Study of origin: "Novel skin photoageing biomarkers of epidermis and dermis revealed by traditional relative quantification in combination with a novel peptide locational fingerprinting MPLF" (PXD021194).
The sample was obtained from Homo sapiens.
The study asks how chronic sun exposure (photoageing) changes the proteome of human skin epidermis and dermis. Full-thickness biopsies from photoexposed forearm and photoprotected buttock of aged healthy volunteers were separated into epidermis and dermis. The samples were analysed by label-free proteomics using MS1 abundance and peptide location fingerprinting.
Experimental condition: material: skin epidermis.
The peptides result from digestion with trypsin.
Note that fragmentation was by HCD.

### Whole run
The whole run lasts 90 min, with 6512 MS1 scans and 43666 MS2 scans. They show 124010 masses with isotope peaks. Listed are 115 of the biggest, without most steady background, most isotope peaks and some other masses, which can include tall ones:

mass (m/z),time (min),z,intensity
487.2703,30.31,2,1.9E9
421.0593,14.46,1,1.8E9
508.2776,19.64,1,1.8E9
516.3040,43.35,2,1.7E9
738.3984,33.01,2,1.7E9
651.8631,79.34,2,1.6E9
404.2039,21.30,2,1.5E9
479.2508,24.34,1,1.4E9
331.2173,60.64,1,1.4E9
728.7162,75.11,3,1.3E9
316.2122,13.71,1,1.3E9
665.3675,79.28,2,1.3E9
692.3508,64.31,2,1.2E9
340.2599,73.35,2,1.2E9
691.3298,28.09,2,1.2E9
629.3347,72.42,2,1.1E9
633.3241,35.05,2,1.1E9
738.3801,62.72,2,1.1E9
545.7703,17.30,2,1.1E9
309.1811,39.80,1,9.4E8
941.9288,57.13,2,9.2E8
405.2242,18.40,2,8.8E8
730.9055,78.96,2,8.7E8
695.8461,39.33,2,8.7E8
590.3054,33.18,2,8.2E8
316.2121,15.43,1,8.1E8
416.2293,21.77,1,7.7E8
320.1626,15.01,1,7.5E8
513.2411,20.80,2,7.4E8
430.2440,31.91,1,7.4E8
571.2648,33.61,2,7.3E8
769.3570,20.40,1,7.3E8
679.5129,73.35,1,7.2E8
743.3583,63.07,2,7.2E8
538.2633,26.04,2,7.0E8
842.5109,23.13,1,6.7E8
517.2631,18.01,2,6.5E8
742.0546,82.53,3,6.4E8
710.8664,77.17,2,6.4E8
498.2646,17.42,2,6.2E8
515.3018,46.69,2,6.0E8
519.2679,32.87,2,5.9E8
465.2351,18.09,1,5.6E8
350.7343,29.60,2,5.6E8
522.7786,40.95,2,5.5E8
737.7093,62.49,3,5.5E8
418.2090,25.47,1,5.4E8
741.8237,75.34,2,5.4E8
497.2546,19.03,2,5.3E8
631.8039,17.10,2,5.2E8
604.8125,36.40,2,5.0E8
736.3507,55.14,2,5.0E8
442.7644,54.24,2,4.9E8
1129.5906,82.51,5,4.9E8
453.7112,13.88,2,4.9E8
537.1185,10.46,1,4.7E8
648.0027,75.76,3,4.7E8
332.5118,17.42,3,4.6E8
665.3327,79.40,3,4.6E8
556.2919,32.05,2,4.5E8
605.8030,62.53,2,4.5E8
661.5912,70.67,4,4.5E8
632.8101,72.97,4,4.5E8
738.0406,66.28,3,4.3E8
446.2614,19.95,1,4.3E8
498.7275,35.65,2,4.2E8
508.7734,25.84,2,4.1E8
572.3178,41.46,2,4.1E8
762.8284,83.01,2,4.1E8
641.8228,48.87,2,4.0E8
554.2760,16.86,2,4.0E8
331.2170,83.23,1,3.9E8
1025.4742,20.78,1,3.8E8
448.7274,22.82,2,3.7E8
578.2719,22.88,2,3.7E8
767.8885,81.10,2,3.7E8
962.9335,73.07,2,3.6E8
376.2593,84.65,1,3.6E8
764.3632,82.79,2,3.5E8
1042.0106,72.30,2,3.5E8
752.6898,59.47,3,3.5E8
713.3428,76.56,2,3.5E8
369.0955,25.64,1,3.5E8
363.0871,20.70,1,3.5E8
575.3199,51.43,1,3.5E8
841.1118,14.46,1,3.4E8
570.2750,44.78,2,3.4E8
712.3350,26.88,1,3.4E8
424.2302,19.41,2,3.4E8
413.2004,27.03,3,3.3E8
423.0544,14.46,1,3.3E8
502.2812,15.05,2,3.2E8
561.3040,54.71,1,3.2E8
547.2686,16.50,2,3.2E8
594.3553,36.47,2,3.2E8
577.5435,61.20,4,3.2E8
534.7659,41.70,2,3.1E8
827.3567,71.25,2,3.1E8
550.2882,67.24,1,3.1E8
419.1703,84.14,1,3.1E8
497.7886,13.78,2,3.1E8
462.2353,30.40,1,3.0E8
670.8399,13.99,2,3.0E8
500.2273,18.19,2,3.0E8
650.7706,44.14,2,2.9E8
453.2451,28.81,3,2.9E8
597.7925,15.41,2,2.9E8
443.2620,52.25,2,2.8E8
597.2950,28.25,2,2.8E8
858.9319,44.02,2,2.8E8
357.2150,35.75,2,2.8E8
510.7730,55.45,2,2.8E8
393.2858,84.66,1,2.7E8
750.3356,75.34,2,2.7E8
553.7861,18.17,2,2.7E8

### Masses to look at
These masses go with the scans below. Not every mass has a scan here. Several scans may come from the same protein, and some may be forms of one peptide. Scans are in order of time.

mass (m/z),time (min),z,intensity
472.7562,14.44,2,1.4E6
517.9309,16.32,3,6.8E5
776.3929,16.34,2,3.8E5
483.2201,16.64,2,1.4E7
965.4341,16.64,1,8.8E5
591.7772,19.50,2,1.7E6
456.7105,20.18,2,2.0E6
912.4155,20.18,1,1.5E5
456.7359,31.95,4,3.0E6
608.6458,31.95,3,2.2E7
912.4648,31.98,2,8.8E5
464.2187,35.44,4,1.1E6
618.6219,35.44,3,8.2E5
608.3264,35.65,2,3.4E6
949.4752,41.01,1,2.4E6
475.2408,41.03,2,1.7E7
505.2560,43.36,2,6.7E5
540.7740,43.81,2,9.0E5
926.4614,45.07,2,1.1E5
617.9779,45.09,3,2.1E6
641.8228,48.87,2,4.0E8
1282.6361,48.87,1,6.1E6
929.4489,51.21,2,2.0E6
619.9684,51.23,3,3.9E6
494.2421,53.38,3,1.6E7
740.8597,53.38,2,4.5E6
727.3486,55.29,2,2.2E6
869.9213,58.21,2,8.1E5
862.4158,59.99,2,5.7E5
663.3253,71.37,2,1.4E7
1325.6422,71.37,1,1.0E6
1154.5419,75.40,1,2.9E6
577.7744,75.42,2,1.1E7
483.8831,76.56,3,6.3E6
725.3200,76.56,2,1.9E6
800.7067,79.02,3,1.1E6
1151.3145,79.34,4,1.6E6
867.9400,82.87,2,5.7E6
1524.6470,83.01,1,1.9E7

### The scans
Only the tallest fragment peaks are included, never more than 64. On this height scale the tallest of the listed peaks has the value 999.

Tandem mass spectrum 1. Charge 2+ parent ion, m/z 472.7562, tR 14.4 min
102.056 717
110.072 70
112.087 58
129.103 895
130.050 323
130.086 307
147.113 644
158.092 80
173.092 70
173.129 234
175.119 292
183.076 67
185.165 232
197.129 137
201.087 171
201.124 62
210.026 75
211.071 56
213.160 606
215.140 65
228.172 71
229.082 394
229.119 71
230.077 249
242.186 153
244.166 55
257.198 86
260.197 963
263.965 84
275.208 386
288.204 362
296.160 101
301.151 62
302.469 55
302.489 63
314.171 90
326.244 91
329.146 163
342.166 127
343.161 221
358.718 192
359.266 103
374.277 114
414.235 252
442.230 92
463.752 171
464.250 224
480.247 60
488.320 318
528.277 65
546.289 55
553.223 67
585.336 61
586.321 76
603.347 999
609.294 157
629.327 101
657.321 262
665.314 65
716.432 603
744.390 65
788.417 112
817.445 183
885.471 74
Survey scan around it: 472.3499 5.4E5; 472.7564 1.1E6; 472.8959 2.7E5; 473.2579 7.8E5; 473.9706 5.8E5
Fragment assignments: {"147.113": "y1", "275.208": "y2", "374.277": "y3", "488.320": "y4", "603.347": "y5", "716.432": "y6", "358.718": "y6²⁺", "229.082": "b2", "342.166": "b3", "129.103": "y1-H2O", "130.086": "y1-NH3", "257.198": "y2-H2O", "585.336": "y5-H2O", "586.321": "y5-NH3", "414.235": "y7-H2O²⁺", "211.071": "b2-H2O", "553.223": "b5-H2O", "201.087": "a2", "314.171": "a3", "463.752": "precursor-H2O²⁺", "329.146": "internal-DNV", "343.161": "internal-IDN", "442.230": "internal-IDNV", "102.056": "imm(E)"}
Match: (fo)-AEIDNVKK
Confidence: 85%

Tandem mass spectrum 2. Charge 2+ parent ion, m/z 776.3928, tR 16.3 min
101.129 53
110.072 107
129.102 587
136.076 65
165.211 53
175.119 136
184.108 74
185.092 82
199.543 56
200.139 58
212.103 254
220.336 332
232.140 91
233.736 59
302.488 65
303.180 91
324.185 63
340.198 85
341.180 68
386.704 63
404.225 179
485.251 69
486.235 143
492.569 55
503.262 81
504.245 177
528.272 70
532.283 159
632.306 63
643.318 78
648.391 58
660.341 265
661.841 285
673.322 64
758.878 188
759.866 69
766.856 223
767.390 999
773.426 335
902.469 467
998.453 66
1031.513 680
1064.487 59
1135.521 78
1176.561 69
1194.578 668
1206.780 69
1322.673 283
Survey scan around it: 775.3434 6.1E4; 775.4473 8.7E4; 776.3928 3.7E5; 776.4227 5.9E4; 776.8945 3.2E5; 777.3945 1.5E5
Fragment assignments: {"175.119": "y1", "232.140": "y2", "303.180": "y3", "404.225": "y4", "532.283": "y5", "660.341": "y6", "773.426": "y7", "902.469": "y8", "1031.513": "y9", "1194.578": "y10", "1322.673": "y11", "661.841": "y11²⁺", "643.318": "y6-NH3", "1176.561": "y10-H2O", "212.103": "b2-H2O", "340.198": "b3-H2O", "341.180": "b3-NH3", "503.262": "b4-H2O", "504.245": "b4-NH3", "632.306": "b5-H2O", "767.390": "precursor-H2O²⁺", "136.076": "imm(Y)"}
Match: QTKYEELQQTAGR
Confidence: 99%

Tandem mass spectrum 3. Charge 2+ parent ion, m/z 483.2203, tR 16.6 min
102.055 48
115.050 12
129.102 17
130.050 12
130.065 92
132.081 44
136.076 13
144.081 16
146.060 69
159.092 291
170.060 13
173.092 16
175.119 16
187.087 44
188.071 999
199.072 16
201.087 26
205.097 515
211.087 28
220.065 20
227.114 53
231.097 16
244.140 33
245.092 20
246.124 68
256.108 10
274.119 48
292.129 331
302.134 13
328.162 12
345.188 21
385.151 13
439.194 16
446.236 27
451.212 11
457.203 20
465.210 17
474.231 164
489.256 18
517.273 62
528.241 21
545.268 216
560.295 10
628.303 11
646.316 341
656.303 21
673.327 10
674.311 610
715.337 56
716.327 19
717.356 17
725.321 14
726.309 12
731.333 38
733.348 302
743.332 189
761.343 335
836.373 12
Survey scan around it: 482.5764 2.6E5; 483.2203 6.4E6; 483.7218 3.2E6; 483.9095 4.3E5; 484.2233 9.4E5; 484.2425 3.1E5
Fragment assignments: {"205.097": "y1", "292.129": "y2", "244.140": "b2", "345.188": "b3", "474.231": "b4", "545.268": "b5", "674.311": "b6", "761.343": "b7", "187.087": "y1-H2O", "274.119": "y2-H2O", "227.114": "b2-NH3", "328.162": "b3-NH3", "457.203": "b4-NH3", "528.241": "b5-NH3", "656.303": "b6-H2O", "743.332": "b7-H2O", "446.236": "a4", "517.273": "a5", "646.316": "a6", "733.348": "a7", "173.092": "internal-EA-CO", "201.087": "internal-EA", "231.097": "internal-TE", "302.134": "internal-TEA", "102.055": "imm(E)", "159.092": "imm(W)"}
Match: SRTEAESW
Confidence: 99%

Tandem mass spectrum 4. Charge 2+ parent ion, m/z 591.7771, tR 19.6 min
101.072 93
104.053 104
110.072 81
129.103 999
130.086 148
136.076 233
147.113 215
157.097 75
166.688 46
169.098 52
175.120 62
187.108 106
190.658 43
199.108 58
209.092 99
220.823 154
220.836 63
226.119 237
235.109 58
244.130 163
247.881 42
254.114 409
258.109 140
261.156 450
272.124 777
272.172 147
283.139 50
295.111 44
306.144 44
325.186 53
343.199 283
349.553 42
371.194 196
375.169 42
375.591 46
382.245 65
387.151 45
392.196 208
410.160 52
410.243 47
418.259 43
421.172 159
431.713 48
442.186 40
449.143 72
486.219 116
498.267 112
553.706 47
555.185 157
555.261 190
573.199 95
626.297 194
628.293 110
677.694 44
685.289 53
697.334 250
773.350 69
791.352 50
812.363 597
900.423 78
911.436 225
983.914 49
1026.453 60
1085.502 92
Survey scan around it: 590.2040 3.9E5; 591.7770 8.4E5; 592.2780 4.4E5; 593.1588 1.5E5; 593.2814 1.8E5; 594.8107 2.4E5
Fragment assignments: {"147.113": "y1", "261.156": "y2", "392.196": "y3", "555.261": "y4", "626.297": "y5", "697.334": "y6", "812.363": "y7", "911.436": "y8", "1026.453": "y9", "157.097": "b1", "272.124": "b2", "371.194": "b3", "486.219": "b4", "628.293": "b6", "791.352": "b7", "130.086": "y1-NH3", "375.169": "y3-NH3", "254.114": "b2-H2O", "773.350": "b7-H2O", "129.103": "a1", "244.130": "a2", "343.199": "a3", "235.109": "internal-AY", "258.109": "internal-DAA", "295.111": "internal-YM", "306.144": "internal-AAY", "421.172": "internal-DAAY", "104.053": "imm(M)", "136.076": "imm(Y)"}
Match: (fo)-KDVDAAYMNK
Confidence: 90%

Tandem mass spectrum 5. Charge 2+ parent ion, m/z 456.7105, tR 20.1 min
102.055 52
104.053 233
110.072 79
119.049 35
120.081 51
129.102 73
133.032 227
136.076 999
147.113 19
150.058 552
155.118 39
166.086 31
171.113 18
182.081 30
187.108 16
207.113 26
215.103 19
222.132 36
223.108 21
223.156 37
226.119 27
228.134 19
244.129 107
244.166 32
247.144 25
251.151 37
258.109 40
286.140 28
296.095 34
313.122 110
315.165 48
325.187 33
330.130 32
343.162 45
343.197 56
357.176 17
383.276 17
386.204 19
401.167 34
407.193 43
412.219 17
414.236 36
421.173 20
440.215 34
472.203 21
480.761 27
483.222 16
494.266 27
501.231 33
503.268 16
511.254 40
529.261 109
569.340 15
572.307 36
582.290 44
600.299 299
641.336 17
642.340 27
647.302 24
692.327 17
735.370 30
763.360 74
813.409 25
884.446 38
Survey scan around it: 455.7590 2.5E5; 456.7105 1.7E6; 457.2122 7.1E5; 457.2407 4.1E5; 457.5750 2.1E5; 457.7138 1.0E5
Fragment assignments: {"150.058": "y1", "313.122": "y2", "244.129": "b2", "343.197": "b3", "529.261": "b5", "600.299": "b6", "763.360": "b7", "226.119": "b2-H2O", "325.187": "b3-H2O", "440.215": "b4-H2O", "511.254": "b5-H2O", "582.290": "b6-H2O", "572.307": "a6", "735.370": "a7", "187.108": "internal-DV-CO", "215.103": "internal-DV", "258.109": "internal-DAA", "286.140": "internal-VDA", "330.130": "internal-DVD", "357.176": "internal-VDAA", "401.167": "internal-DVDA", "421.173": "internal-DAAY", "104.053": "imm(M)", "136.076": "imm(Y)"}
Match: KDVDAAYM
Confidence: 98%

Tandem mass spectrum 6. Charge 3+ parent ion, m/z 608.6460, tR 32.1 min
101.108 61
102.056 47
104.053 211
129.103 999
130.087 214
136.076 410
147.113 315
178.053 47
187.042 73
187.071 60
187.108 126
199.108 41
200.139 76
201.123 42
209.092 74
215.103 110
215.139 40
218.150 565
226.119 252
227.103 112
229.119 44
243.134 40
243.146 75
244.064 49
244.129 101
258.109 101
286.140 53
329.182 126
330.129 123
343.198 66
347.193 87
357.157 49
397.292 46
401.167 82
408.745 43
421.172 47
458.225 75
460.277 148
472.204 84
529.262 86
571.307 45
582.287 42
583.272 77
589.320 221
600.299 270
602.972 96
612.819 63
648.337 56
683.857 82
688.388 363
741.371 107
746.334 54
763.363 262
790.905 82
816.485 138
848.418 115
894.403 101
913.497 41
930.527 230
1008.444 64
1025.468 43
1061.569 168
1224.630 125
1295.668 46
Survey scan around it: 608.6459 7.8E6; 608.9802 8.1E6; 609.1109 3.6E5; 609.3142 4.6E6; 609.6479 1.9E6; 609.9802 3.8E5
Against scan 5, this peptide measures about 911.51 Da heavier. Shared peaks include that scan's b2, b3, b5, b6 and b7. Shifted by that mass: that scan's y1 to 1061.569 (y9 here), y2 to 1224.630 (y10 here).
Fragment assignments: {"147.113": "y1", "218.150": "y2", "347.193": "y3", "460.277": "y4", "589.320": "y5", "688.388": "y6", "816.485": "y7", "408.745": "y7²⁺", "930.527": "y8", "1061.569": "y9", "1224.630": "y10", "612.819": "y10²⁺", "1295.668": "y11", "648.337": "y11²⁺", "683.857": "y12²⁺", "741.371": "y13²⁺", "790.905": "y14²⁺", "848.418": "y15²⁺", "244.129": "b2", "343.198": "b3", "458.225": "b4", "529.262": "b5", "600.299": "b6", "763.363": "b7", "894.403": "b8", "1008.444": "b9", "129.103": "y1-H2O", "130.087": "y1-NH3", "200.139": "y2-H2O", "201.123": "y2-NH3", "329.182": "y3-H2O", "571.307": "y5-H2O", "913.497": "y8-NH3", "226.119": "b2-H2O", "227.103": "b2-NH3", "582.287": "b6-H2O", "583.272": "b6-NH3", "746.334": "b7-NH3", "101.108": "a1", "602.972": "precursor-NH3³⁺", "187.071": "internal-DA", "187.108": "internal-DV-CO", "215.103": "internal-DV", "215.139": "internal-EL-CO", "229.119": "internal-VE", "243.134": "internal-EL", "243.146": "internal-NK", "258.109": "internal-DAA", "286.140": "internal-VDA", "330.129": "internal-DVD", "401.167": "internal-DVDA", "421.172": "internal-DAAY", "102.056": "imm(E)", "104.053": "imm(M)", "136.076": "imm(Y)"}
Match: KDVDAAYMNKVELEAK
Confidence: 99%

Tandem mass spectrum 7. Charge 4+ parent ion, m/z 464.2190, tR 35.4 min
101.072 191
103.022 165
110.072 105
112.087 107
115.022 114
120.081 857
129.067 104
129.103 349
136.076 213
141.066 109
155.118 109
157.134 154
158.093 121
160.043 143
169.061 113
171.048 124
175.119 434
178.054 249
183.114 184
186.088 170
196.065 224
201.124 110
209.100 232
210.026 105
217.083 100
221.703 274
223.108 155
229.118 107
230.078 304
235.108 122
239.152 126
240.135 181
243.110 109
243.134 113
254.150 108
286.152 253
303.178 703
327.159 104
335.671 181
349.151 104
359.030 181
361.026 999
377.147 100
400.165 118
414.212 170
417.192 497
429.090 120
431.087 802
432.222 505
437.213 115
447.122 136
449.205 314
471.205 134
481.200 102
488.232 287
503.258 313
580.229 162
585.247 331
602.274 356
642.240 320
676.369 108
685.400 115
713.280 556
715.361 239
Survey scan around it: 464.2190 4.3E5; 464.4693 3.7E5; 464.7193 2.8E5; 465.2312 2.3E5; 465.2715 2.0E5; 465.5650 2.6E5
Fragment assignments: {"175.119": "y1", "303.178": "y2", "432.222": "y3", "503.258": "y4", "642.240": "y5", "713.280": "y6", "449.205": "y8²⁺", "417.192": "b3", "209.100": "b3²⁺", "488.232": "b4", "602.274": "b5", "715.361": "b6", "158.093": "y1-NH3", "286.152": "y2-NH3", "414.212": "y3-H2O", "239.152": "b2-H2O", "240.135": "b2-NH3", "400.165": "b3-NH3", "471.205": "b4-NH3", "585.247": "b5-NH3", "186.088": "internal-AN", "243.110": "internal-QN", "101.072": "imm(Q)", "112.087": "imm(R-NH3)"}
Match: KQC(cam)ANLQNAIADAEQR, carrying an aluminium ion in place of three protons (+23.958 Da) at an undetermined site
Confidence: 90%

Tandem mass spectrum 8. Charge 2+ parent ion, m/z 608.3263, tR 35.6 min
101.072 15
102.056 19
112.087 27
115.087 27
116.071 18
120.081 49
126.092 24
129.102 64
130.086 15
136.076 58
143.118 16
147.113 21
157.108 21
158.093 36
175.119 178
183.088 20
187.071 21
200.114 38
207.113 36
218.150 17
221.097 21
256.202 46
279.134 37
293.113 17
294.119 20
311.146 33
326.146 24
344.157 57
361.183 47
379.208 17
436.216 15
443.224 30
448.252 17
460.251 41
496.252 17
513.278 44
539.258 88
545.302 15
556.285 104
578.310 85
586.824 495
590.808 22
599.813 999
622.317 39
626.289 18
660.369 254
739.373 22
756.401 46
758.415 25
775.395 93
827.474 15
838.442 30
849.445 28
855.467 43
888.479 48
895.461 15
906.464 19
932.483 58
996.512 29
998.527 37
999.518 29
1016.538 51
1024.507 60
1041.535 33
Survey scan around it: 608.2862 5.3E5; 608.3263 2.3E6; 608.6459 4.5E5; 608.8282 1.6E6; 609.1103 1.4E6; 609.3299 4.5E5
Fragment assignments: {"175.119": "y1", "361.183": "y3", "460.251": "y4", "660.369": "y6", "775.395": "y7", "888.479": "y8", "1016.538": "y9", "200.114": "b1", "556.285": "b4", "756.401": "b6", "855.467": "b7", "1041.535": "b9", "157.108": "y1-H2O", "158.093": "y1-NH3", "344.157": "y3-NH3", "443.224": "y4-NH3", "998.527": "y9-H2O", "999.518": "y9-NH3", "311.146": "b2-NH3", "539.258": "b4-NH3", "626.289": "b5-NH3", "739.373": "b6-NH3", "838.442": "b7-NH3", "895.461": "b8-NH3", "1024.507": "b9-NH3", "827.474": "a7", "599.813": "precursor-NH3²⁺", "187.071": "internal-GE", "101.072": "imm(Q)", "102.056": "imm(E)", "112.087": "imm(R-NH3)"}
Match: (carb)-RQLDSIVGER
Confidence: 90%

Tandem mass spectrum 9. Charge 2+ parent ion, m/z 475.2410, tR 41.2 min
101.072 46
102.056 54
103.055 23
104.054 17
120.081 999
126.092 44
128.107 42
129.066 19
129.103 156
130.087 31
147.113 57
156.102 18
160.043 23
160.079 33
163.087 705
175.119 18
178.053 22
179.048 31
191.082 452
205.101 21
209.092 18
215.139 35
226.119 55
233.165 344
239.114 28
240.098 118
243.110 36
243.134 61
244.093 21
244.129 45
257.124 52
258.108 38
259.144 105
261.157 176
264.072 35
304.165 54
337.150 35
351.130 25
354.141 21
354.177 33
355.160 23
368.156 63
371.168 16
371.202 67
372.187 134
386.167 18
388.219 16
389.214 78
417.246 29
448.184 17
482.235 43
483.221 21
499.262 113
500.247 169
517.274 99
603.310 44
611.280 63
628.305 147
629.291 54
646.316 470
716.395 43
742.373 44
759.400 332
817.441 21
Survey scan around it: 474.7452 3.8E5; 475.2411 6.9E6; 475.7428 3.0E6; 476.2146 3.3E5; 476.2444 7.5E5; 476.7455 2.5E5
Fragment assignments: {"147.113": "y1", "261.157": "y2", "389.214": "y3", "517.274": "y4", "646.316": "y5", "759.400": "y6", "191.082": "b1", "304.165": "b2", "129.103": "y1-H2O", "130.087": "y1-NH3", "244.129": "y2-NH3", "372.187": "y3-NH3", "499.262": "y4-H2O", "500.247": "y4-NH3", "628.305": "y5-H2O", "629.291": "y5-NH3", "742.373": "y6-NH3", "371.202": "y6-H2O²⁺", "163.087": "a1", "215.139": "internal-LE-CO", "240.098": "internal-EQ-H2O", "243.110": "internal-QN", "243.134": "internal-LE", "257.124": "internal-QQ", "258.108": "internal-EQ", "368.156": "internal-EQQ-H2O", "371.168": "internal-QQN", "386.167": "internal-EQQ", "101.072": "imm(Q)", "102.056": "imm(E)", "120.081": "imm(F)"}
Match: (carb)-FLEQQNK
Confidence: 90%

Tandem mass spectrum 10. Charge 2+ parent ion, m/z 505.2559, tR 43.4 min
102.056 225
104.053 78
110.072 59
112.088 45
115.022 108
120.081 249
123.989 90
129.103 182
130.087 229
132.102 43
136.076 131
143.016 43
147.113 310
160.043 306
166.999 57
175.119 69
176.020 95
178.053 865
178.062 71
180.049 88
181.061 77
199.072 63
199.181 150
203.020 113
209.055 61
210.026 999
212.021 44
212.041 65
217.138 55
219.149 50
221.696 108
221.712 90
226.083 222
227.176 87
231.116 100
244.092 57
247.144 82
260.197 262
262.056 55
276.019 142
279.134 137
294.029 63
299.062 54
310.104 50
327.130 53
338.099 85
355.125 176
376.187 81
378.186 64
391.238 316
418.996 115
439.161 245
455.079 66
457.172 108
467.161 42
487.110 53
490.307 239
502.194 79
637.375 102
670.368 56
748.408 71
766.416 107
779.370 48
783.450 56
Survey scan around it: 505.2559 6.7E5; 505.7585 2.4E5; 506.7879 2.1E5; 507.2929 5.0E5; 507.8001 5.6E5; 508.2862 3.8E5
Fragment assignments: {"147.113": "y1", "260.197": "y2", "391.238": "y3", "490.307": "y4", "637.375": "y5", "766.416": "y6", "244.092": "b2", "129.103": "y1-H2O", "130.087": "y1-NH3", "748.408": "y6-H2O", "226.083": "b2-H2O", "355.125": "b3-H2O", "502.194": "b4-H2O", "102.056": "a1", "376.187": "internal-EFV", "378.186": "internal-FVM", "104.053": "imm(M)", "120.081": "imm(F)"}
Match: ENEFVMLK
Confidence: 99%

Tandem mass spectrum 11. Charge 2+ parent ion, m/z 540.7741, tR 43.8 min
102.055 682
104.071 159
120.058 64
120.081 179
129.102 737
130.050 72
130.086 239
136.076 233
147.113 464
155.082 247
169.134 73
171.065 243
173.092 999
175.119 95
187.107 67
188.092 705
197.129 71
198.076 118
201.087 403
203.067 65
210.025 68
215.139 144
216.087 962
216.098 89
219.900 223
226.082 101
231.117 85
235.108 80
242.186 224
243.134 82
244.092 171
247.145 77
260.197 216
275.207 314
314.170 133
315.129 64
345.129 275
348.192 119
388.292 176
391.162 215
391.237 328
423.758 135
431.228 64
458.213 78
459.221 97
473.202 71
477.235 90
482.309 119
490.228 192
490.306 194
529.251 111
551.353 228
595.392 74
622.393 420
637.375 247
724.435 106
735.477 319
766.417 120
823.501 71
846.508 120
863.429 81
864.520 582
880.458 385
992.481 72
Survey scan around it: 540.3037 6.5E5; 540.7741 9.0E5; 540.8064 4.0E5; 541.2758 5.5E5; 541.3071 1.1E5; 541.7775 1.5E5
Compared with scan 10, the neutral mass is about 71.04 Da heavier. Shared peaks include scan 10's y1, y2, y3, y4, y5 and y6. Shifted by that mass: that scan's b2 to 315.129 (b3 here).
Fragment assignments: {"147.113": "y1", "260.197": "y2", "391.237": "y3", "490.306": "y4", "637.375": "y5", "766.417": "y6", "880.458": "y7", "201.087": "b2", "315.129": "b3", "129.102": "y1-H2O", "130.086": "y1-NH3", "242.186": "y2-H2O", "863.429": "y7-NH3", "992.481": "y8-NH3", "173.092": "a2", "391.162": "internal-NEF", "490.228": "internal-NEFV", "102.055": "imm(E)", "120.081": "imm(F)"}
Match: AENEFVMLK
Confidence: 99%

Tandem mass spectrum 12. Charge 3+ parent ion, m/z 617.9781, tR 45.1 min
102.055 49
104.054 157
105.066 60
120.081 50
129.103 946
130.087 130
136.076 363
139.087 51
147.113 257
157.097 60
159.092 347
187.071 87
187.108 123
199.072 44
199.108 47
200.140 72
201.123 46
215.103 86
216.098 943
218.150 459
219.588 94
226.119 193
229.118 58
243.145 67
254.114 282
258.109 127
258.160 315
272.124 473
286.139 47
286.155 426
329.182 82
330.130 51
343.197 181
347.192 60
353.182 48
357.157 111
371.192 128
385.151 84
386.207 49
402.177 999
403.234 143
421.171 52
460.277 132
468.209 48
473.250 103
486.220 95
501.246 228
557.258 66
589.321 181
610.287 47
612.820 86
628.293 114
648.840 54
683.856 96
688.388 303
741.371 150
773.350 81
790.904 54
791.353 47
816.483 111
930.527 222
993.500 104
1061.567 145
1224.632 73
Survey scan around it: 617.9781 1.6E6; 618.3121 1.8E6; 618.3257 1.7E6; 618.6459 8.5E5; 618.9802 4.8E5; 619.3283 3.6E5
Compared with scan 6, the neutral mass is about 28.00 Da heavier. Shared peaks include that scan's y7, y8, y9, y10, y10²⁺, y12²⁺, y13²⁺ and y14²⁺. Moved by the same mass: scan 6's b2 to 272.124, b3 to 371.192, b4 to 486.220, b5 to 557.258, b6 to 628.293.
Fragment assignments: {"147.113": "y1", "218.150": "y2", "347.192": "y3", "460.277": "y4", "589.321": "y5", "688.388": "y6", "816.483": "y7", "930.527": "y8", "1061.567": "y9", "1224.632": "y10", "612.820": "y10²⁺", "683.856": "y12²⁺", "741.371": "y13²⁺", "790.904": "y14²⁺", "157.097": "b1", "272.124": "b2", "371.192": "b3", "486.220": "b4", "557.258": "b5", "628.293": "b6", "791.353": "b7", "130.087": "y1-NH3", "200.140": "y2-H2O", "201.123": "y2-NH3", "329.182": "y3-H2O", "286.155": "y5-H2O²⁺", "254.114": "b2-H2O", "353.182": "b3-H2O", "468.209": "b4-H2O", "610.287": "b6-H2O", "773.350": "b7-H2O", "129.103": "a1", "343.197": "a3", "187.071": "internal-DA", "187.108": "internal-DV-CO", "215.103": "internal-DV", "229.118": "internal-VE", "243.145": "internal-NK", "258.109": "internal-DAA", "286.139": "internal-VDA", "330.130": "internal-DVD", "421.171": "internal-DAAY", "102.055": "imm(E)", "104.054": "imm(M)", "136.076": "imm(Y)"}
Match: (fo)-KDVDAAYMNKVELEAK
Confidence: 90%

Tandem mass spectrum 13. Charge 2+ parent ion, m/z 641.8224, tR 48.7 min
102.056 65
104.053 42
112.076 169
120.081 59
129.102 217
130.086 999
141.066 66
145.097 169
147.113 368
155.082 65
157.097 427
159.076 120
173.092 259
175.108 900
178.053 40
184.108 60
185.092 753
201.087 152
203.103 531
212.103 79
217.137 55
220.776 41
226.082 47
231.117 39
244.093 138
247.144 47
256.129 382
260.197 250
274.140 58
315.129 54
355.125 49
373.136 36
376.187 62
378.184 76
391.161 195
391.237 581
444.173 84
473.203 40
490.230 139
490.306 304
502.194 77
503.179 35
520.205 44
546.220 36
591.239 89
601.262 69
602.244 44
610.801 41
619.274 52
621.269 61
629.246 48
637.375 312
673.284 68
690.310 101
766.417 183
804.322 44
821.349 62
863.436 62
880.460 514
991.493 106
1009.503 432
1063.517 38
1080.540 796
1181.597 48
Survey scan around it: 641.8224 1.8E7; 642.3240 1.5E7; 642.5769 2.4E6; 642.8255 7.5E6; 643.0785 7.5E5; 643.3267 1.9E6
Relative to scan 11, this peptide measures about 202.10 Da heavier. The peaks in common include scan 11's y1, y2, y3, y4, y5, y6 and y7.
Fragment assignments: {"147.113": "y1", "260.197": "y2", "391.237": "y3", "490.306": "y4", "637.375": "y5", "766.417": "y6", "880.460": "y7", "1009.503": "y8", "1080.540": "y9", "1181.597": "y10", "203.103": "b2", "274.140": "b3", "129.102": "y1-H2O", "130.086": "y1-NH3", "863.436": "y7-NH3", "991.493": "y8-H2O", "1063.517": "y9-NH3", "185.092": "b2-H2O", "256.129": "b3-H2O", "629.246": "b6-NH3", "175.108": "a2", "145.097": "internal-TA-CO", "155.082": "internal-TA-H2O", "173.092": "internal-TA", "201.087": "internal-AE", "226.082": "internal-EN-H2O", "231.117": "internal-VM", "244.093": "internal-EN", "247.144": "internal-FV", "315.129": "internal-AEN", "355.125": "internal-ENE-H2O", "373.136": "internal-ENE", "376.187": "internal-EFV", "378.184": "internal-FVM", "391.161": "internal-NEF", "444.173": "internal-AENE", "490.230": "internal-NEFV", "520.205": "internal-ENEF", "102.056": "imm(E)", "104.053": "imm(M)", "120.081": "imm(F)"}
Match: TTAENEFVMLK
Confidence: 99%

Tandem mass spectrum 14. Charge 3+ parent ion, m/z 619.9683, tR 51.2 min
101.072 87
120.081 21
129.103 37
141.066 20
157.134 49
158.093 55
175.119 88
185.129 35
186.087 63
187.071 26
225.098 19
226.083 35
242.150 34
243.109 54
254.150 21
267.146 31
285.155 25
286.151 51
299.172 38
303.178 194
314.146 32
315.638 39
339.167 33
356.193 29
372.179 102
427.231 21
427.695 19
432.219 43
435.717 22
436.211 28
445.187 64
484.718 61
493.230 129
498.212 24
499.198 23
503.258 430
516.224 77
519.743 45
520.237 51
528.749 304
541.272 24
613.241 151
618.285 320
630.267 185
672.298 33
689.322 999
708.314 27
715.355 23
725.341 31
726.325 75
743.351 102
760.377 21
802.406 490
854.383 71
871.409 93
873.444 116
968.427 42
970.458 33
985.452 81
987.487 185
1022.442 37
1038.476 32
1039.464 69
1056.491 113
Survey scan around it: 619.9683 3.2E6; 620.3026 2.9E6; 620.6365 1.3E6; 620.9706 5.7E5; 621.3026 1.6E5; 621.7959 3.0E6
Against scan 7, this peptide measures about 4.04 Da heavier. The peaks in common include that scan's y1, y2, y3 and y4.
Fragment assignments: {"175.119": "y1", "303.178": "y2", "432.219": "y3", "503.258": "y4", "618.285": "y5", "689.322": "y6", "802.406": "y7", "873.444": "y8", "987.487": "y9", "285.155": "b2", "445.187": "b3", "516.224": "b4", "630.267": "b5", "315.638": "b5²⁺", "743.351": "b6", "372.179": "b6²⁺", "871.409": "b7", "436.211": "b7²⁺", "985.452": "b8", "493.230": "b8²⁺", "1056.491": "b9", "528.749": "b9²⁺", "158.093": "y1-NH3", "286.151": "y2-NH3", "672.298": "y6-NH3", "970.458": "y9-NH3", "267.146": "b2-H2O", "498.212": "b4-H2O", "499.198": "b4-NH3", "613.241": "b5-NH3", "725.341": "b6-H2O", "726.325": "b6-NH3", "854.383": "b7-NH3", "427.695": "b7-NH3²⁺", "968.427": "b8-NH3", "484.718": "b8-NH3²⁺", "1038.476": "b9-H2O", "1039.464": "b9-NH3", "519.743": "b9-H2O²⁺", "520.237": "b9-NH3²⁺", "129.103": "a1", "715.355": "a6", "157.134": "internal-AI-CO", "185.129": "internal-AI", "186.087": "internal-AN", "187.071": "internal-AD", "242.150": "internal-LQ", "243.109": "internal-QN", "299.172": "internal-ANL", "314.146": "internal-QNA", "356.193": "internal-NLQ", "427.231": "internal-ANLQ", "101.072": "imm(Q)"}
Match: (fo)-KQC(cam)ANLQNAIADAEQR
Confidence: 85%

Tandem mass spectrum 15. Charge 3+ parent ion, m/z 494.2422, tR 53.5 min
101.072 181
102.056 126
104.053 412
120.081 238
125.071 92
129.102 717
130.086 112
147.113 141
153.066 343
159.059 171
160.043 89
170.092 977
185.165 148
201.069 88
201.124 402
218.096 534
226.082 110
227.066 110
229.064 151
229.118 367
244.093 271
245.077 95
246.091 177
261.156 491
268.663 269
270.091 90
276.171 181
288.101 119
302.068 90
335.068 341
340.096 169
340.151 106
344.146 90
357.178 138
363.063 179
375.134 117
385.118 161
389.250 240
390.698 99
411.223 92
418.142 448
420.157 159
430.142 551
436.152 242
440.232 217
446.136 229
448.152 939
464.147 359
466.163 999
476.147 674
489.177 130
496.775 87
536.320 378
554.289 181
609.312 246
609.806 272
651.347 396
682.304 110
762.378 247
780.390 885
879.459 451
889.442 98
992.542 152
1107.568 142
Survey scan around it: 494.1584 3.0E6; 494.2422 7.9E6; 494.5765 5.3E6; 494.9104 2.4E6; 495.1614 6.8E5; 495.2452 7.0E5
Fragment assignments: {"147.113": "y1", "261.156": "y2", "389.250": "y3", "536.320": "y4", "268.663": "y4²⁺", "651.347": "y5", "780.390": "y6", "390.698": "y6²⁺", "879.459": "y7", "440.232": "y7²⁺", "992.542": "y8", "496.775": "y8²⁺", "1107.568": "y9", "554.289": "y9²⁺", "246.091": "b2", "489.177": "b4", "129.102": "y1-H2O", "130.086": "y1-NH3", "762.378": "y6-H2O", "609.312": "y10-H2O²⁺", "609.806": "y10-NH3²⁺", "229.064": "b2-NH3", "218.096": "a2", "344.146": "internal-VED", "357.178": "internal-QDL", "375.134": "internal-MQD", "101.072": "imm(Q)", "102.056": "imm(E)", "104.053": "imm(M)", "120.081": "imm(F)"}
Match: NMQDLVEDFKNK
Confidence: 99%

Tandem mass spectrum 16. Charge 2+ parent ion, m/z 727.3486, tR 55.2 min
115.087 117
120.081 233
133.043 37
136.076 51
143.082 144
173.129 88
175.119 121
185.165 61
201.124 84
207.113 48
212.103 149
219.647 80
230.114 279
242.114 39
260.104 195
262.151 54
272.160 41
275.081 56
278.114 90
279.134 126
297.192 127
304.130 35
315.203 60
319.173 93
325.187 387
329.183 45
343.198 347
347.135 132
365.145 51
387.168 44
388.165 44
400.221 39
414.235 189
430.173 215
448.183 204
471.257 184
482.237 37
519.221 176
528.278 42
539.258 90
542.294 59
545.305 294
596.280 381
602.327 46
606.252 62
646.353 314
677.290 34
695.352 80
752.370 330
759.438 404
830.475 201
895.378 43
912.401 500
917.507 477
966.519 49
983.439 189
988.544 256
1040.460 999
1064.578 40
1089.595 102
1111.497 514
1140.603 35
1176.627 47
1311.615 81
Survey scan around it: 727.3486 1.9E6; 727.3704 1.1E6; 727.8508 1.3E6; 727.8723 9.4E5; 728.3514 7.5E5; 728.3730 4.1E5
Fragment assignments: {"175.119": "y1", "262.151": "y2", "319.173": "y3", "482.237": "y4", "539.258": "y5", "596.280": "y6", "695.352": "y7", "752.370": "y8", "912.401": "y9", "983.439": "y10", "1040.460": "y11", "1111.497": "y12", "1311.615": "y14", "143.082": "b1", "230.114": "b2", "343.198": "b3", "414.235": "b4", "471.257": "b5", "542.294": "b6", "895.378": "y9-NH3", "212.103": "b2-H2O", "325.187": "b3-H2O", "115.087": "a1", "315.203": "a3", "173.129": "internal-SL-CO", "201.124": "internal-SL", "272.160": "internal-SLA", "278.114": "internal-GGY", "329.183": "internal-SLAG", "365.145": "internal-GYGS", "388.165": "internal-AC(cam)GV", "133.043": "imm(C(cam))", "136.076": "imm(Y)"}
Match: (carb)-VSLAGAC(cam)GVGGYGSR
Confidence: 90%

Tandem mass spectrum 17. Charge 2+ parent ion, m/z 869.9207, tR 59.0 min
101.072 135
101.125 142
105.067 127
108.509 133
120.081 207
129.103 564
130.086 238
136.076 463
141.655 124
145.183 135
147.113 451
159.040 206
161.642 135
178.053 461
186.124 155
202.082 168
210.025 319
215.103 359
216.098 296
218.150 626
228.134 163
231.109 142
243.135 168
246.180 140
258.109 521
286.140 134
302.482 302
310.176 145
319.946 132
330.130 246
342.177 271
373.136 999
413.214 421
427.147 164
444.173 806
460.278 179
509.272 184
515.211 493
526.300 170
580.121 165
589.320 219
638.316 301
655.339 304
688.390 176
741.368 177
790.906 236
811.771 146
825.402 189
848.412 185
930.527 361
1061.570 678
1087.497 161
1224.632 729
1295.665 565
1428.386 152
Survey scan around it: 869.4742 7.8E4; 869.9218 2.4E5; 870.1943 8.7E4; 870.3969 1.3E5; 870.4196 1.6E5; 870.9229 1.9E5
Relative to scan 6, the neutral mass is about 85.09 Da lighter. Recurring here: scan 6's y5, y6, y8, y9, y10, y11, y13²⁺ and y14²⁺. Shifted by that mass: scan 6's b2 to 159.040 (b1 here), b3 to 258.109 (b2 here), b4 to 373.136 (b3 here), b5 to 444.173 (b4 here), b6 to 515.211 (b5 here).
Fragment assignments: {"147.113": "y1", "218.150": "y2", "460.278": "y4", "589.320": "y5", "688.390": "y6", "930.527": "y8", "1061.570": "y9", "1224.632": "y10", "1295.665": "y11", "741.368": "y13²⁺", "790.906": "y14²⁺", "159.040": "b1", "258.109": "b2", "373.136": "b3", "444.173": "b4", "515.211": "b5", "129.103": "y1-H2O", "130.086": "y1-NH3", "215.103": "internal-VD", "243.135": "internal-EL", "286.140": "internal-VDA", "136.076": "imm(Y)"}
Match: (carb)-DVDAAYMNKVELEAK
Confidence: 90%

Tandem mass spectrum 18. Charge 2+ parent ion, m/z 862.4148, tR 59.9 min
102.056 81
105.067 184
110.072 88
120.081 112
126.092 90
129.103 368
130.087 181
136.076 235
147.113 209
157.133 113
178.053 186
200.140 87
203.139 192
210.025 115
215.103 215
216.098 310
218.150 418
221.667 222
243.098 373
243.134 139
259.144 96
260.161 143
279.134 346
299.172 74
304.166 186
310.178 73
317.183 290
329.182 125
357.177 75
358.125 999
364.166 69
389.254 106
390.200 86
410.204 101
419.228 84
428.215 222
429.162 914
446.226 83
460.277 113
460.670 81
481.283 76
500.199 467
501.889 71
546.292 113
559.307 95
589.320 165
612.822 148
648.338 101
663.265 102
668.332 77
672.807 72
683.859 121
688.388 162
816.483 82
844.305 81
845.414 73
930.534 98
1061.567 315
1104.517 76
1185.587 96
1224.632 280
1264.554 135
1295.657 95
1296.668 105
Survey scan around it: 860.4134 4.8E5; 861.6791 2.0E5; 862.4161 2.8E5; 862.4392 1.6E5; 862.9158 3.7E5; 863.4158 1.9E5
Compared with scan 12, this peptide measures about 128.10 Da lighter. Shared peaks include that scan's y5, y6, y7, y8, y9, y10, y10²⁺ and y12²⁺. Shifted by that mass: that scan's b3 to 243.098 (b2 here), b4 to 358.125 (b3 here), b5 to 429.162 (b4 here), b6 to 500.199 (b5 here), b7 to 663.265 (b6 here).
Fragment assignments: {"147.113": "y1", "218.150": "y2", "460.277": "y4", "589.320": "y5", "688.388": "y6", "816.483": "y7", "930.534": "y8", "1061.567": "y9", "1224.632": "y10", "612.822": "y10²⁺", "1295.657": "y11", "648.338": "y11²⁺", "683.859": "y12²⁺", "243.098": "b2", "358.125": "b3", "429.162": "b4", "500.199": "b5", "663.265": "b6", "1264.554": "b11", "129.103": "y1-H2O", "130.087": "y1-NH3", "200.140": "y2-H2O", "329.182": "y3-H2O", "215.103": "a2", "243.134": "internal-EL", "357.177": "internal-VDAA", "102.056": "imm(E)", "136.076": "imm(Y)", "1296.668": "y11 M+1"}
Match: (fo)-DVDAAYMNKVELEAK
Confidence: 90%

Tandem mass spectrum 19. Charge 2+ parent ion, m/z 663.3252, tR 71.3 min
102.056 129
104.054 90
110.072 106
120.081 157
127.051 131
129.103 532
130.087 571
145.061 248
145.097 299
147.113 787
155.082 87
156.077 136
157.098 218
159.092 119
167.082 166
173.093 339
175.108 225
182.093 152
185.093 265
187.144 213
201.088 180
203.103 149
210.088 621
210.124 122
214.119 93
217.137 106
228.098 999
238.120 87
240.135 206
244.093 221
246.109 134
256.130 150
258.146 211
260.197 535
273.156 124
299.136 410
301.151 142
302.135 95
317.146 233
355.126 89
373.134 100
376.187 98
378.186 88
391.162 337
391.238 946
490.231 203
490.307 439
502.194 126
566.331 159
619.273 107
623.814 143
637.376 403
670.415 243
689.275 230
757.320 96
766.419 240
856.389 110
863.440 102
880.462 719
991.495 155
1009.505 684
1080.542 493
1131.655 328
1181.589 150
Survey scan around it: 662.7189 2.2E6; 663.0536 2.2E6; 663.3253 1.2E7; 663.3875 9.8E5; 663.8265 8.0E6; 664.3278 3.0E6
Against scan 13, the neutral mass is about 43.01 Da heavier. Recurring here: that scan's y3, y4, y5, y6, y7, y8, y9 and y10. Moved by the same mass: that scan's b2 to 246.109, b3 to 317.146.
Fragment assignments: {"147.113": "y1", "260.197": "y2", "391.238": "y3", "490.307": "y4", "637.376": "y5", "766.419": "y6", "880.462": "y7", "1009.505": "y8", "1080.542": "y9", "1181.589": "y10", "145.061": "b1", "246.109": "b2", "317.146": "b3", "689.275": "b6", "129.103": "y1-H2O", "130.087": "y1-NH3", "863.440": "y7-NH3", "991.495": "y8-H2O", "228.098": "b2-H2O", "299.136": "b3-H2O", "145.097": "internal-TA-CO", "155.082": "internal-TA-H2O", "173.093": "internal-TA", "201.088": "internal-AE", "244.093": "internal-EN", "302.135": "internal-TAE", "355.126": "internal-ENE-H2O", "373.134": "internal-ENE", "376.187": "internal-EFV", "378.186": "internal-FVM", "391.162": "internal-NEF", "490.231": "internal-NEFV", "102.056": "imm(E)", "104.054": "imm(M)", "120.081": "imm(F)"}
Match: (carb)-TTAENEFVMLK
Confidence: 90%

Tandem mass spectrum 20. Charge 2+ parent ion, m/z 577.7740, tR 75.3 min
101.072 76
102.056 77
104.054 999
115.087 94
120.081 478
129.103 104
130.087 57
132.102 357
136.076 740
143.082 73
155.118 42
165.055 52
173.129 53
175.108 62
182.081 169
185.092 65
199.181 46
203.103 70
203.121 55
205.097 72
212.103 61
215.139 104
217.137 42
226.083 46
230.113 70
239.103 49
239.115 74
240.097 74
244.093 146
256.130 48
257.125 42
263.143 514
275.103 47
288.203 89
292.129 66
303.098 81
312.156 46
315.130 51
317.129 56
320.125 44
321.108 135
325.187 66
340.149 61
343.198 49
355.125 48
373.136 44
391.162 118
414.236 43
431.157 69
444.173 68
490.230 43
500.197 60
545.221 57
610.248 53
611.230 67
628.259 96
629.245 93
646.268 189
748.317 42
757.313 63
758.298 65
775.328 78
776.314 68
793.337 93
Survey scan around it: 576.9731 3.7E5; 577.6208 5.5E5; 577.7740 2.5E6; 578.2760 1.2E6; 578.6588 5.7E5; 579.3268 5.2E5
Against scan 13, the neutral mass is about 128.10 Da lighter. The peaks in common include scan 13's b2. Moved by the same mass: scan 13's y2 to 132.102 (y1 here), y3 to 263.143 (y2 here).
Fragment assignments: {"132.102": "y1", "263.143": "y2", "203.103": "b2", "646.268": "b6", "793.337": "b7", "185.092": "b2-H2O", "256.130": "b3-H2O", "500.197": "b5-NH3", "628.259": "b6-H2O", "629.245": "b6-NH3", "775.328": "b7-H2O", "776.314": "b7-NH3", "175.108": "a2", "226.083": "internal-EN-H2O", "244.093": "internal-EN", "315.130": "internal-AEN", "355.125": "internal-ENE-H2O", "373.136": "internal-ENE", "391.162": "internal-NEF", "444.173": "internal-AENE", "490.230": "internal-NEFV", "102.056": "imm(E)", "104.054": "imm(M)", "120.081": "imm(F)"}
Match: TTAENEFVML
Confidence: 99%

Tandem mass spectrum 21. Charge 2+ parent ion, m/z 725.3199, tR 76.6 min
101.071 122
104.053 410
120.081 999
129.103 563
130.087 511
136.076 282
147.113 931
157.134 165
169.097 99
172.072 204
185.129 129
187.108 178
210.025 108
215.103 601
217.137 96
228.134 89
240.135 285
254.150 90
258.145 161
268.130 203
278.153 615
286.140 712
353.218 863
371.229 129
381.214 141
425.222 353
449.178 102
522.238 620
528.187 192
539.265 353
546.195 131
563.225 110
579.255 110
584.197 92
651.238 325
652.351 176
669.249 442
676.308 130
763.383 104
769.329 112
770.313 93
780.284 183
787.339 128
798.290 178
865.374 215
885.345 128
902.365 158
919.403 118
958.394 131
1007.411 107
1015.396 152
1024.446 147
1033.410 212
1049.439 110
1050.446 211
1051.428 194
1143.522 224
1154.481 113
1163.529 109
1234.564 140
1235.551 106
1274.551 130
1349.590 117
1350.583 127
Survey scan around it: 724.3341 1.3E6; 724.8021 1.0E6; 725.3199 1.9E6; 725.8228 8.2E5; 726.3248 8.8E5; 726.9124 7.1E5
Fragment assignments: {"147.113": "y1", "278.153": "y2", "425.222": "y3", "539.265": "y4", "652.351": "y5", "215.103": "b2", "286.140": "b3", "798.290": "b7", "129.103": "y1-H2O", "130.087": "y1-NH3", "522.238": "y4-NH3", "787.339": "y6-H2O", "902.365": "y7-H2O", "1033.410": "y8-H2O", "268.130": "b3-H2O", "381.214": "b4-H2O", "780.284": "b7-H2O", "1007.411": "b9-H2O", "1154.481": "b10-H2O", "187.108": "a2", "258.145": "a3", "157.134": "internal-AL-CO", "185.129": "internal-AL", "228.134": "internal-IN", "104.053": "imm(M)", "120.081": "imm(F)"}
Match: VDALMDEINFMK, carrying an aluminium ion in place of three protons (+23.958 Da) at an undetermined site
Confidence: 90%

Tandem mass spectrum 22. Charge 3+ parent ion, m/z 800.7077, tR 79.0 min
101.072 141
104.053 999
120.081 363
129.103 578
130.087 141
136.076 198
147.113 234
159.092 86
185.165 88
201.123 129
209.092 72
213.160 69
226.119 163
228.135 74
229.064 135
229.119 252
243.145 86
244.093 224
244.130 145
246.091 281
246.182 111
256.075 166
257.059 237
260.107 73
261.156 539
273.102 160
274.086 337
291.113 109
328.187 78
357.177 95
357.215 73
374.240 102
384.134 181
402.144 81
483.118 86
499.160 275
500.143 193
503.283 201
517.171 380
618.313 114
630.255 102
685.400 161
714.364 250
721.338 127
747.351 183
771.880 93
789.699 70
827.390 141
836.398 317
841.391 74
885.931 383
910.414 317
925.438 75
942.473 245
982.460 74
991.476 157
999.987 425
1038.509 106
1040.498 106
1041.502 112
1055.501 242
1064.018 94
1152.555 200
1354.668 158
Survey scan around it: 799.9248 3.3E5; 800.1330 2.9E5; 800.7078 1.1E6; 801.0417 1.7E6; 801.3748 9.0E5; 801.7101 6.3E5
Fragment assignments: {"147.113": "y1", "261.156": "y2", "374.240": "y3", "503.283": "y4", "618.313": "y5", "747.351": "y6", "910.414": "y7", "1038.509": "y8", "1152.555": "y9", "714.364": "y11²⁺", "771.880": "y12²⁺", "836.398": "y13²⁺", "885.931": "y14²⁺", "942.473": "y15²⁺", "999.987": "y16²⁺", "1064.018": "y17²⁺", "274.086": "b2", "402.144": "b3", "517.171": "b4", "630.255": "b5", "827.390": "b13²⁺", "129.103": "y1-H2O", "130.087": "y1-NH3", "243.145": "y2-H2O", "244.130": "y2-NH3", "357.215": "y3-NH3", "991.476": "y16-NH3²⁺", "1055.501": "y17-NH3²⁺", "256.075": "b2-H2O", "257.059": "b2-NH3", "384.134": "b3-H2O", "499.160": "b4-H2O", "500.143": "b4-NH3", "246.091": "a2", "185.165": "internal-LV-CO", "201.123": "internal-DL-CO", "213.160": "internal-LV", "228.135": "internal-IN", "229.119": "internal-DL", "244.093": "internal-QD", "260.107": "internal-MQ", "328.187": "internal-DLV", "357.177": "internal-QDL", "101.072": "imm(Q)", "104.053": "imm(M)", "120.081": "imm(F)", "136.076": "imm(Y)"}
Match: (fo)-NMQDLVEDFKNKYEDEINK
Confidence: 55%

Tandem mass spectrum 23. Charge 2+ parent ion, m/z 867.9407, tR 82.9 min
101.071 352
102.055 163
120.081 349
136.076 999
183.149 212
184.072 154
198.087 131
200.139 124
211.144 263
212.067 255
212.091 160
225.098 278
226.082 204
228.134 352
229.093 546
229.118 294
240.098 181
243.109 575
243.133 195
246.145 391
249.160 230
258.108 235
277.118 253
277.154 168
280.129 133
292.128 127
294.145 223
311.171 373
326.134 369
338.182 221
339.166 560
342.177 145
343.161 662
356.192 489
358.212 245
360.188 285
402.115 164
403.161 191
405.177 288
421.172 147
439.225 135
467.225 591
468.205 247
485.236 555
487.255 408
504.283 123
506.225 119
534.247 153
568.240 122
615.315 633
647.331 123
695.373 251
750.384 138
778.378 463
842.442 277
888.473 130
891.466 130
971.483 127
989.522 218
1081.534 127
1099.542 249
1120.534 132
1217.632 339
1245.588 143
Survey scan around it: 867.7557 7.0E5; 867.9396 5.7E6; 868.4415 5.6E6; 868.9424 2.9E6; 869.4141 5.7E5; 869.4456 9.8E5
Fragment assignments: {"246.145": "y2", "360.188": "y3", "243.109": "b2", "356.192": "b3", "485.236": "b4", "695.373": "b6", "842.442": "b7", "971.483": "b8", "1099.542": "b9", "228.134": "y2-H2O", "229.118": "y2-NH3", "342.177": "y3-H2O", "343.161": "y3-NH3", "225.098": "b2-H2O", "226.082": "b2-NH3", "338.182": "b3-H2O", "339.166": "b3-NH3", "467.225": "b4-H2O", "468.205": "b4-NH3", "1081.534": "b9-H2O", "1245.588": "b10-NH3", "101.071": "a1", "183.149": "internal-PL-CO", "211.144": "internal-PL", "229.093": "internal-NN", "240.098": "internal-EQ-H2O", "243.133": "internal-LE", "249.160": "internal-YI-CO", "258.108": "internal-EQ", "277.118": "internal-FE", "277.154": "internal-YI", "292.128": "internal-QY", "358.212": "internal-PLF", "403.161": "internal-EQY-H2O", "405.177": "internal-FEQ", "421.172": "internal-EQY", "487.255": "internal-EPLF", "568.240": "internal-FEQY", "615.315": "internal-PLFEQ", "778.378": "internal-PLFEQY", "102.055": "imm(E)", "120.081": "imm(F)", "136.076": "imm(Y)"}
Match: QNLEPLFEQYINNL
Confidence: 99%

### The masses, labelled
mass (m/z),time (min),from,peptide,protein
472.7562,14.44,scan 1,(fo)-AEIDNVKK,KRT5 (or a close relative)
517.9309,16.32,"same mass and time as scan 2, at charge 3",QTKYEELQQTAGR,KRT5 (or a close relative)
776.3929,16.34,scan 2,QTKYEELQQTAGR,KRT5 (or a close relative)
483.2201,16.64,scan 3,SRTEAESW,KRT5 (or a close relative)
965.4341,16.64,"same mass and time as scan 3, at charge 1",SRTEAESW,KRT5 (or a close relative)
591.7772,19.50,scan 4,(fo)-KDVDAAYMNK,KRT5 (or a close relative)
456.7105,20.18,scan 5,KDVDAAYM,KRT5 (or a close relative)
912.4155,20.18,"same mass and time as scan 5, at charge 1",KDVDAAYM,KRT5 (or a close relative)
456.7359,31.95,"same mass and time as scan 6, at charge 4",KDVDAAYMNKVELEAK,KRT5 (or a close relative)
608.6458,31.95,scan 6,KDVDAAYMNKVELEAK,KRT5 (or a close relative)
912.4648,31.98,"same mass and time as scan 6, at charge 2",KDVDAAYMNKVELEAK,KRT5 (or a close relative)
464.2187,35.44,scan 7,KQC(cam)ANLQNAIADAEQR with an aluminium ion in place of three protons (+23.958 Da) (unlocalised),KRT5 (or a close relative)
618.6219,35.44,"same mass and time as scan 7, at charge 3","KQC(cam)ANLQNAIADAEQR plus an aluminium ion in place of three protons (+23.958 Da), site not determined",KRT5 (or a close relative)
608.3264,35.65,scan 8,(carb)-RQLDSIVGER,KRT5 (or a close relative)
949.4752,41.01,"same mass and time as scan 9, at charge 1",(carb)-FLEQQNK,KRT5 (or a close relative)
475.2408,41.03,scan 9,(carb)-FLEQQNK,KRT5 (or a close relative)
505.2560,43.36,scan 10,ENEFVMLK,KRT5 (or a close relative)
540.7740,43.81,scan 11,AENEFVMLK,KRT5 (or a close relative)
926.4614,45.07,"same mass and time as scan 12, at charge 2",(fo)-KDVDAAYMNKVELEAK,KRT5 (or a close relative)
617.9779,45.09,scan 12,(fo)-KDVDAAYMNKVELEAK,KRT5 (or a close relative)
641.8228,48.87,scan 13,TTAENEFVMLK,KRT5 (or a close relative)
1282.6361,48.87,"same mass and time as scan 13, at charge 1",TTAENEFVMLK,KRT5 (or a close relative)
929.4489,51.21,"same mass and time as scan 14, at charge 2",(fo)-KQC(cam)ANLQNAIADAEQR,KRT5 (or a close relative)
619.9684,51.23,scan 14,(fo)-KQC(cam)ANLQNAIADAEQR,KRT5 (or a close relative)
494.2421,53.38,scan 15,NMQDLVEDFKNK,KRT5 (or a close relative)
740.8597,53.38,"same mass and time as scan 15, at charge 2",NMQDLVEDFKNK,KRT5 (or a close relative)
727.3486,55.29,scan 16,(carb)-VSLAGAC(cam)GVGGYGSR,KRT5 (or a close relative)
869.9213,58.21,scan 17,(carb)-DVDAAYMNKVELEAK,KRT5 (or a close relative)
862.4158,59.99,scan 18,(fo)-DVDAAYMNKVELEAK,KRT5 (or a close relative)
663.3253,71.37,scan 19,(carb)-TTAENEFVMLK,KRT5 (or a close relative)
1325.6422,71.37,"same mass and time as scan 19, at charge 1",(carb)-TTAENEFVMLK,KRT5 (or a close relative)
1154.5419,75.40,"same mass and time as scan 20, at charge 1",TTAENEFVML,KRT5 (or a close relative)
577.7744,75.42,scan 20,TTAENEFVML,KRT5 (or a close relative)
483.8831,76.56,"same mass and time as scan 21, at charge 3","VDALMDEINFMK, carrying an aluminium ion in place of three protons (+23.958 Da) at an undetermined site",KRT5 (or a close relative)
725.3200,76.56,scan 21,VDALMDEINFMK with an aluminium ion in place of three protons (+23.958 Da) (unlocalised),KRT5 (or a close relative)
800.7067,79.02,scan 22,(fo)-NMQDLVEDFKNKYEDEINK (uncertain),"KRT5 (or a close relative), if the peptide is right"
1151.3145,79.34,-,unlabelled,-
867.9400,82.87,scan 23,QNLEPLFEQYINNL,KRT5 (or a close relative)
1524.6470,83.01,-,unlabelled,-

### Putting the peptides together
- Scans 1, 2, 3, 4, 5, 6, 7, 8, 9, 10, 11, 12, 13, 14, 15, 16, 17, 18, 19, 20, 21 and 23: 18 peptides of Keratin, type II cytoskeletal 5 (KRT5, P13647). These scans cover residues 49-63, 188-194, 213-226, 228-237, 246-257, 266-304, 353-360, 362-374 and 398-420 of its 590 residues. 7 of the peptides could also come from a close relative. Scan 22 may belong here too.